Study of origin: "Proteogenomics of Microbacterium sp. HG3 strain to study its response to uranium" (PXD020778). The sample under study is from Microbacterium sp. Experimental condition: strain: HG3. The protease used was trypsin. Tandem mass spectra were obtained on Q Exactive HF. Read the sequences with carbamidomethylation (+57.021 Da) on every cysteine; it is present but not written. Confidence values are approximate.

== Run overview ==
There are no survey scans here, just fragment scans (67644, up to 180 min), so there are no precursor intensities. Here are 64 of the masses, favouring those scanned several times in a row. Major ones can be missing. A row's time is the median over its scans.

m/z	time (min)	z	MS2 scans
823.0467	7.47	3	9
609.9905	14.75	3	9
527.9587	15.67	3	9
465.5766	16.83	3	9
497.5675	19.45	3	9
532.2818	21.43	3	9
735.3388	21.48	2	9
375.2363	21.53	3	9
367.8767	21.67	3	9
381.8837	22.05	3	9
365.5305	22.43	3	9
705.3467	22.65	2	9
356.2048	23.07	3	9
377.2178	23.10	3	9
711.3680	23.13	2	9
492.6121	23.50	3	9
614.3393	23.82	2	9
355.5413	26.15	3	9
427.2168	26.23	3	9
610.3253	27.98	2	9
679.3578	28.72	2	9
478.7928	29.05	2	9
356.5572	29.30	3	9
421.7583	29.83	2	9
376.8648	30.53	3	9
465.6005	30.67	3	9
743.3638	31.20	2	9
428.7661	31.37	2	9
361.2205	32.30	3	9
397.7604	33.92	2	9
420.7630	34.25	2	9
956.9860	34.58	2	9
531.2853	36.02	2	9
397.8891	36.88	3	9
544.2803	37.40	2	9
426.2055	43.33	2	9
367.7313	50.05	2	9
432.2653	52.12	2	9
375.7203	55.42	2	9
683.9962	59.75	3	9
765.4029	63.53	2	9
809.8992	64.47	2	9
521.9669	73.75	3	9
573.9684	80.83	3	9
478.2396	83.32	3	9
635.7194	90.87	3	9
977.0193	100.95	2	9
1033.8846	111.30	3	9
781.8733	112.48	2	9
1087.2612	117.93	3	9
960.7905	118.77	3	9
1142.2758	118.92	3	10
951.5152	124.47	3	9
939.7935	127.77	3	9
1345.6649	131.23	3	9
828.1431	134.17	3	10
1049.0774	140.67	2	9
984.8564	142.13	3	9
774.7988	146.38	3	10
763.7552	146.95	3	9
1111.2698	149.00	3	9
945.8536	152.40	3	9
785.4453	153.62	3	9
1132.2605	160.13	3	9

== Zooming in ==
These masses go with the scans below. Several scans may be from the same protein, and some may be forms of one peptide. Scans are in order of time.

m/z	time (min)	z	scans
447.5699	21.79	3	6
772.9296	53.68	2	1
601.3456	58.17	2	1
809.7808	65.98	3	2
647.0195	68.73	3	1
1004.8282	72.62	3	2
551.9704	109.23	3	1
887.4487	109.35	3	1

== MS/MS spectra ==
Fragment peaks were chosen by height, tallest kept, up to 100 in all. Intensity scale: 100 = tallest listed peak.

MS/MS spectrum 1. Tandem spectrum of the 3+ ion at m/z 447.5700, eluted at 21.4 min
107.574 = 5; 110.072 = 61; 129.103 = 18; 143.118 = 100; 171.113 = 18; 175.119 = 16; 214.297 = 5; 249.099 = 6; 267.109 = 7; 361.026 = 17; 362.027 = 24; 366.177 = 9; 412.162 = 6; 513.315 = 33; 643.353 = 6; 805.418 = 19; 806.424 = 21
Peptide call: AVVEHYEPLQR
Assignment confidence: fairly confident, 90%
Peak annotations: 110.072 = Imm-H; 143.118 = a2; 171.113 = b2; 175.119 = y1; 249.099 = int(EH-18); 267.109 = int(EH); 366.177 = int(VEH); 513.315 = y4; 805.418 = y6

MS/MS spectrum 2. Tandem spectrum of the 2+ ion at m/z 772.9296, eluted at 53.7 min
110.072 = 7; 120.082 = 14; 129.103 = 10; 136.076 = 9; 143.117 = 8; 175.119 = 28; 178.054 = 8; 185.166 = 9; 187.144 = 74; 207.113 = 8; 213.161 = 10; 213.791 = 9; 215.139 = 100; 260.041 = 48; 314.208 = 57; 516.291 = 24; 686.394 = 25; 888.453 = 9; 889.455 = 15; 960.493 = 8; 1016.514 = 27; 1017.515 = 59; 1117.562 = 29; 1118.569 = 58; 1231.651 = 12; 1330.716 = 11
Peptide call: TIVLTGASDGIGAAAAR at M+1
Assignment confidence: fairly confident, 90%
From: SDR family NAD(P)-dependent oxidoreductase (F6W70_15950, A0AAD3ZXH9, Microbacterium maritypicum)
Peak annotations: 175.119 = y1; 185.166 = int(IV-28); 187.144 = a2; 213.161 = int(IV); 215.139 = b2; 314.208 = b3; 516.291 = y6; 686.394 = y8; 888.453 = y10; 889.455 = y10 isotope; 1016.514 = y12; 1017.515 = y12 isotope; 1117.562 = y13; 1118.569 = y13 isotope

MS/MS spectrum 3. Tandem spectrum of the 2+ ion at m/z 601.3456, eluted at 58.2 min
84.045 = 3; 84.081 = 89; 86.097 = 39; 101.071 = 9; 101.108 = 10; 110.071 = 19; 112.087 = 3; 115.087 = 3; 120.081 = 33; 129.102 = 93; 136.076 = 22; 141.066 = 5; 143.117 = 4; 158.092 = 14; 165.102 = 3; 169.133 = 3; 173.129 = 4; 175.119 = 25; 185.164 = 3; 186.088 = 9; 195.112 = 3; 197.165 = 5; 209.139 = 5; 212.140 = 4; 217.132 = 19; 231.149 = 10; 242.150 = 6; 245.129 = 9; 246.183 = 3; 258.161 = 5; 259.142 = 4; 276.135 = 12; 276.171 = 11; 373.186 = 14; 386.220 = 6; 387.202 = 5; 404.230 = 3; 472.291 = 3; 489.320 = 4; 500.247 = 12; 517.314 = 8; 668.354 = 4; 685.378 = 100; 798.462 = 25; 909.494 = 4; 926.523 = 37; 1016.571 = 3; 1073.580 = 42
Peptide call: KFQLPVAGWR
Assignment confidence: confident, 99%
Peak annotations: 84.045 = Imm-Q-17; 84.081 = Imm-K-17; 86.097 = Imm-L/I; 101.071 = Imm-Q; 101.108 = a1; 112.087 = Imm-R-17; 120.081 = Imm-F; 158.092 = y1-17; 175.119 = y1; 242.150 = int(QL); 258.161 = b2-18; 259.142 = b2-17; 276.135 = int(FQ); 276.171 = b2; 386.220 = b3-18; 387.202 = b3-17; 404.230 = b3; 489.320 = a4; 517.314 = b4; 668.354 = y6-17; 685.378 = y6; 798.462 = y7; 909.494 = y8-17; 926.523 = y8; 1073.580 = y9

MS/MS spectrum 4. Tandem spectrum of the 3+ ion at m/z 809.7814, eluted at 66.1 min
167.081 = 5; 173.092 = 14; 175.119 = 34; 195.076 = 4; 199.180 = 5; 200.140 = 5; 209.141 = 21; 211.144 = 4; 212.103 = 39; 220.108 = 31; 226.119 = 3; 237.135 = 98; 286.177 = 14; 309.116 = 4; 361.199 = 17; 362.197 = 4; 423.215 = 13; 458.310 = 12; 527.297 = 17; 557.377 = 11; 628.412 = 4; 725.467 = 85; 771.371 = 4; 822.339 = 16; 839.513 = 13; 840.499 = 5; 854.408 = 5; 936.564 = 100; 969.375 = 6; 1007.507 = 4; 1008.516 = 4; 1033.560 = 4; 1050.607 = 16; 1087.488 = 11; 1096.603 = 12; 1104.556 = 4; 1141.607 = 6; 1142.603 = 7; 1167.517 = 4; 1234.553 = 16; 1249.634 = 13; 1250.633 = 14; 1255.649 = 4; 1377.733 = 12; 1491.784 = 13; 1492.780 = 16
Peptide call: VHWDLRAELEKNPNPAVALVR
Assignment confidence: confident, 99%
Peak annotations: 175.119 = y1; 209.141 = a2; 212.103 = int(NP); 237.135 = b2; 423.215 = b3; 458.310 = y4; 557.377 = y5; 628.412 = y6; 725.467 = y7; 839.513 = y8; 936.564 = y9; 1007.507 = b8; 1008.516 = b8 isotope; 1050.607 = y10; 1249.634 = b10; 1250.633 = b10 isotope; 1377.733 = b11; 1491.784 = b12; 1492.780 = b12 isotope

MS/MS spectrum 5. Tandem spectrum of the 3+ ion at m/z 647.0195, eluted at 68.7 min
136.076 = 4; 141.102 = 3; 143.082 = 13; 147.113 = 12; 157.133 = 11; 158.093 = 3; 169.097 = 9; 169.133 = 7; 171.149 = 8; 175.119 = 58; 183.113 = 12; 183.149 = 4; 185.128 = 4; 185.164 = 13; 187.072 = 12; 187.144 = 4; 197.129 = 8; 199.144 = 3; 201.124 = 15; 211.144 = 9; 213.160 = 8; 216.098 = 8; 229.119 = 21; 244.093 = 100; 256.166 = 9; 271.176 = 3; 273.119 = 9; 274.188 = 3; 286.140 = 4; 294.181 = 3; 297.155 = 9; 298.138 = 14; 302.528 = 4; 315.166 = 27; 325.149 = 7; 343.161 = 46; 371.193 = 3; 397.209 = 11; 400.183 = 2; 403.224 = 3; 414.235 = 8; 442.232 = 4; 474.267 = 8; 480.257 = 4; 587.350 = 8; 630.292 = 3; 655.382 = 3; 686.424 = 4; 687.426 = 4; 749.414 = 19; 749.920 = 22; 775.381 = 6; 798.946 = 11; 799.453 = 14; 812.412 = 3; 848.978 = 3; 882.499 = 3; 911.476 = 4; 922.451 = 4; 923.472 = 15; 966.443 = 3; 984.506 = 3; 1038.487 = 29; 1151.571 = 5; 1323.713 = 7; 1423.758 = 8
Peptide call: GGEVVGMPLRQEVIALDR
Assignment confidence: confident, 99%
From: UDP-N-acetylglucosamine--N-acetylmuramyl-(Pentapeptide) pyrophosphoryl-undecaprenol N-acetylglucosamine transferase (NMQ05_07175, A0ACD4BA64, Microbacterium maritypicum)
Peak annotations: 157.133 = int(IA-28); 158.093 = y1-17; 171.149 = int(VV-28); 175.119 = y1; 183.149 = int(PL-28); 185.128 = int(IA); 185.164 = int(VI-28); 187.072 = int(GE); 199.144 = int(VV); 201.124 = int(EV-28); 211.144 = int(PL); 213.160 = int(VI); 216.098 = a3; 229.119 = int(EV); 244.093 = b3; 256.166 = int(VVG); 273.119 = y2-17; 286.140 = int(GEV); 294.181 = y5^2; 315.166 = a4; 325.149 = b4-18; 343.161 = b4; 403.224 = y3; 414.235 = a5; 442.232 = b5; 474.267 = y4; 587.350 = y5; 630.292 = b7; 655.382 = y11^2; 686.424 = y6; 749.414 = y13^2; 749.920 = y13^2 isotope; 798.946 = y14^2; 799.453 = y14^2 isotope; 1423.758 = y12-17

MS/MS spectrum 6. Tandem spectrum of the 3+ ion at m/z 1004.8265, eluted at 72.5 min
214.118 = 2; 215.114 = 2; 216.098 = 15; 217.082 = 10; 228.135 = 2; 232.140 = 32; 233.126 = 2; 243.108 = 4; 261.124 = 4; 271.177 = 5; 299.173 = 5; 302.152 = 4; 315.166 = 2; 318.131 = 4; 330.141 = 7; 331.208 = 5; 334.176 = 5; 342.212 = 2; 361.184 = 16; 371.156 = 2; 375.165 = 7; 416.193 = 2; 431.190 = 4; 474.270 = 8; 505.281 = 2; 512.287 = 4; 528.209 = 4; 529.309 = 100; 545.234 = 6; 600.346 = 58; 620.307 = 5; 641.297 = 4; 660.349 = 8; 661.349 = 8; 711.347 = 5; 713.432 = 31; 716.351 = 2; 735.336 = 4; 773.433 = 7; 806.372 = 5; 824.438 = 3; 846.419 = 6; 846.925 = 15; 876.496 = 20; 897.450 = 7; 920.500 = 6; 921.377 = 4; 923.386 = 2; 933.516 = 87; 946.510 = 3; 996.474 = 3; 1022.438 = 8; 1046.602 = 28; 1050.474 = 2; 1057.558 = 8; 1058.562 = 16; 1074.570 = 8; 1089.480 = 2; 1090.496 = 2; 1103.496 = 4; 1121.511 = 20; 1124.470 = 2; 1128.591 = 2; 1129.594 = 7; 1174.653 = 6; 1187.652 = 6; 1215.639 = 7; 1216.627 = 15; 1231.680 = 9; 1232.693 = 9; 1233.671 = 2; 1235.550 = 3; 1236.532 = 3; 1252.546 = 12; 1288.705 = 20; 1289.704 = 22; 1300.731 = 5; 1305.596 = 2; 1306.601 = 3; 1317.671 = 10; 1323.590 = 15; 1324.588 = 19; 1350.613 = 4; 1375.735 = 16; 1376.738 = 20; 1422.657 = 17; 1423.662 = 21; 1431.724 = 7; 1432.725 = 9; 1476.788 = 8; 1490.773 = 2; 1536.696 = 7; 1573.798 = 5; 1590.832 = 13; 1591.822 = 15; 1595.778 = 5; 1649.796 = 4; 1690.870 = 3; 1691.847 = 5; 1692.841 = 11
Peptide call: AKAAYDDADTVMAVNTSGGQIGYLAPTVGR
Assignment confidence: confident, 99%
Peak annotations: 214.118 = int(VN); 215.114 = y2-17; 216.098 = int(NT); 217.082 = int(DT); 232.140 = y2; 243.108 = int(GGQ); 271.177 = b3; 299.173 = int(GQI); 302.152 = int(VMA); 315.166 = int(VNT); 330.141 = int(SGGQ); 331.208 = y3; 334.176 = int(IGY); 342.212 = b4; 505.281 = b5; 512.287 = y5-17; 529.309 = y5; 600.346 = y6; 620.307 = b6; 713.432 = y7; 735.336 = b7; 806.372 = b8; 876.496 = y8; 933.516 = y9; 1022.438 = b10; 1046.602 = y10; 1103.496 = b11-18; 1121.511 = b11; 1174.653 = y11; 1231.680 = y12; 1232.693 = y12 isotope; 1252.546 = b12; 1288.705 = y13; 1289.704 = y13 isotope; 1305.596 = b13-18; 1306.601 = b13-18 isotope; 1323.590 = b13; 1324.588 = b13 isotope; 1375.735 = y14; 1376.738 = y14 isotope; 1422.657 = b14; 1423.662 = b14 isotope; 1476.788 = y15; 1536.696 = b15; 1573.798 = y16-17; 1590.832 = y16; 1591.822 = y16 isotope

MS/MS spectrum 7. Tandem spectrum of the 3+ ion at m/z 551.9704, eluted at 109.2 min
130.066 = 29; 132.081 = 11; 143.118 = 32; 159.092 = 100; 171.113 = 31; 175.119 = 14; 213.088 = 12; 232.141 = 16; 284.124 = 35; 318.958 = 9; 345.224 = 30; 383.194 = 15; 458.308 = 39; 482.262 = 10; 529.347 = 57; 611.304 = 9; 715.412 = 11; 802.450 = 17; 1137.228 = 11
Peptide call: VAPDAVVEASWALLGR
Assignment confidence: confident, 99%
Peak annotations: 143.118 = a2; 159.092 = Imm-W; 171.113 = b2; 175.119 = y1; 213.088 = int(PD); 232.141 = y2; 284.124 = int(APD); 345.224 = y3; 383.194 = b4; 458.308 = y4; 482.262 = int(PDAVV); 529.347 = y5; 611.304 = int(PDAVVE); 715.412 = y6; 802.450 = y7

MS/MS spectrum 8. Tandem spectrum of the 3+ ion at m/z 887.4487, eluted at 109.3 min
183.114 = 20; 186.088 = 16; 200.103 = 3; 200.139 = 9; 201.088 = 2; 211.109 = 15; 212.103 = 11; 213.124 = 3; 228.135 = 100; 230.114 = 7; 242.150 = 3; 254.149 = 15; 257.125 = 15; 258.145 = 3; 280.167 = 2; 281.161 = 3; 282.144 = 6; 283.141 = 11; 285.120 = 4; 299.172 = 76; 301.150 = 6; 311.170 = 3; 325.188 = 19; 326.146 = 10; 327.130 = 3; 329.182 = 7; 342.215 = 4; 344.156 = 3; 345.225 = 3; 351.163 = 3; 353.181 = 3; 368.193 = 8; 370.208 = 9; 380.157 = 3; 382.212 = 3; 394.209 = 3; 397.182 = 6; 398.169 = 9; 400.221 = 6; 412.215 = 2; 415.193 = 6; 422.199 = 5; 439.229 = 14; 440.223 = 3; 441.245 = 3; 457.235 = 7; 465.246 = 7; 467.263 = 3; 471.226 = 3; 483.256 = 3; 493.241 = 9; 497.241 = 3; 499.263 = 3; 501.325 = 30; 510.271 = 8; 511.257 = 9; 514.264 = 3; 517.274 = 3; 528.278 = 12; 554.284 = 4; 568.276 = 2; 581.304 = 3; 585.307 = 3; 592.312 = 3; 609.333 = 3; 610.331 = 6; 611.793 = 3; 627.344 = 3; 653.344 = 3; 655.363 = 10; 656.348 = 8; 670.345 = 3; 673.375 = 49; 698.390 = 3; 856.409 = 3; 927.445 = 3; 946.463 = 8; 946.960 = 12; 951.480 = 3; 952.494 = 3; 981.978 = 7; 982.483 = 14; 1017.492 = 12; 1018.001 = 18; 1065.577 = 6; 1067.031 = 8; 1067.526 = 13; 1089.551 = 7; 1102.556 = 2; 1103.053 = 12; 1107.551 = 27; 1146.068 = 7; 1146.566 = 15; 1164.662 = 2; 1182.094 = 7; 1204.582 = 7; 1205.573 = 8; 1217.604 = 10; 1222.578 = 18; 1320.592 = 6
Peptide call: LNAASAVAAGAAELLDDATFDGDAVRR
Assignment confidence: fairly confident, 90%
From: UDP-N-acetylglucosamine--N-acetylmuramyl-(Pentapeptide) pyrophosphoryl-undecaprenol N-acetylglucosamine transferase (NMQ05_07175, A0ACD4BA64, Microbacterium maritypicum)
Peak annotations: 186.088 = int(NA); 200.103 = int(AAG); 200.139 = a2; 201.088 = int(AE); 211.109 = b2-17; 212.103 = int(AAS-18); 228.135 = b2; 230.114 = int(AAS); 242.150 = int(AVA); 257.125 = int(NAA); 258.145 = int(SAV); 281.161 = b3-18; 282.144 = b3-17; 299.172 = b3; 301.150 = int(AASA); 329.182 = int(ASAV); 342.215 = a4; 344.156 = int(NAAS); 353.181 = b4-17; 370.208 = b4; 439.229 = b5-18; 457.235 = b5; 501.325 = y4; 510.271 = b6-18; 511.257 = b6-17; 528.278 = b6; 554.284 = y10^2; 609.333 = b7-18; 611.793 = y11^2; 627.344 = b7; 655.363 = y6-18; 656.348 = y6-17; 673.375 = y6; 698.390 = b8; 946.463 = y18^2; 946.960 = y18^2 isotope; 951.480 = b12-17; 981.978 = y19^2; 982.483 = y19^2 isotope; 1017.492 = y20^2; 1018.001 = y20^2 isotope; 1067.031 = y21^2; 1067.526 = y21^2 isotope; 1089.551 = y10-18; 1102.556 = y22^2; 1107.551 = y10; 1146.068 = y23^2; 1146.566 = y23^2 isotope; 1204.582 = y11-18; 1222.578 = y11; 1320.592 = y12-17

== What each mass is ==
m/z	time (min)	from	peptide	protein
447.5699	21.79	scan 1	AVVEHYEPLQR	-
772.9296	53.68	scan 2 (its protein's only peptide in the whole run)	TIVLTGASDGIGAAAAR at M+1	SDR family NAD(P)-dependent oxidoreductase (A0AAD3ZXH9) (rests on one peptide)
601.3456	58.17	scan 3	KFQLPVAGWR	-
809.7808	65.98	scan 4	VHWDLRAELEKNPNPAVALVR	-
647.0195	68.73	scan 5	GGEVVGMPLRQEVIALDR	UDP-N-acetylglucosamine--N-acetylmuramyl-(Pentapeptide) pyrophosphoryl-undecaprenol N-acetylglucosamine transferase (A0ACD4BA64)
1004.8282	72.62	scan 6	AKAAYDDADTVMAVNTSGGQIGYLAPTVGR	-
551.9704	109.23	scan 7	VAPDAVVEASWALLGR	-
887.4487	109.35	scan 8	LNAASAVAAGAAELLDDATFDGDAVRR	UDP-N-acetylglucosamine--N-acetylmuramyl-(Pentapeptide) pyrophosphoryl-undecaprenol N-acetylglucosamine transferase (A0ACD4BA64)

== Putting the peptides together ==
- Scans 5 and 8: 2 peptides of UDP-N-acetylglucosamine--N-acetylmuramyl-(Pentapeptide) pyrophosphoryl-undecaprenol N-acetylglucosamine transferase (NMQ05_07175, A0ACD4BA64, Microbacterium maritypicum). These scans cover residues 153-170 and 290-316 of its 358 residues.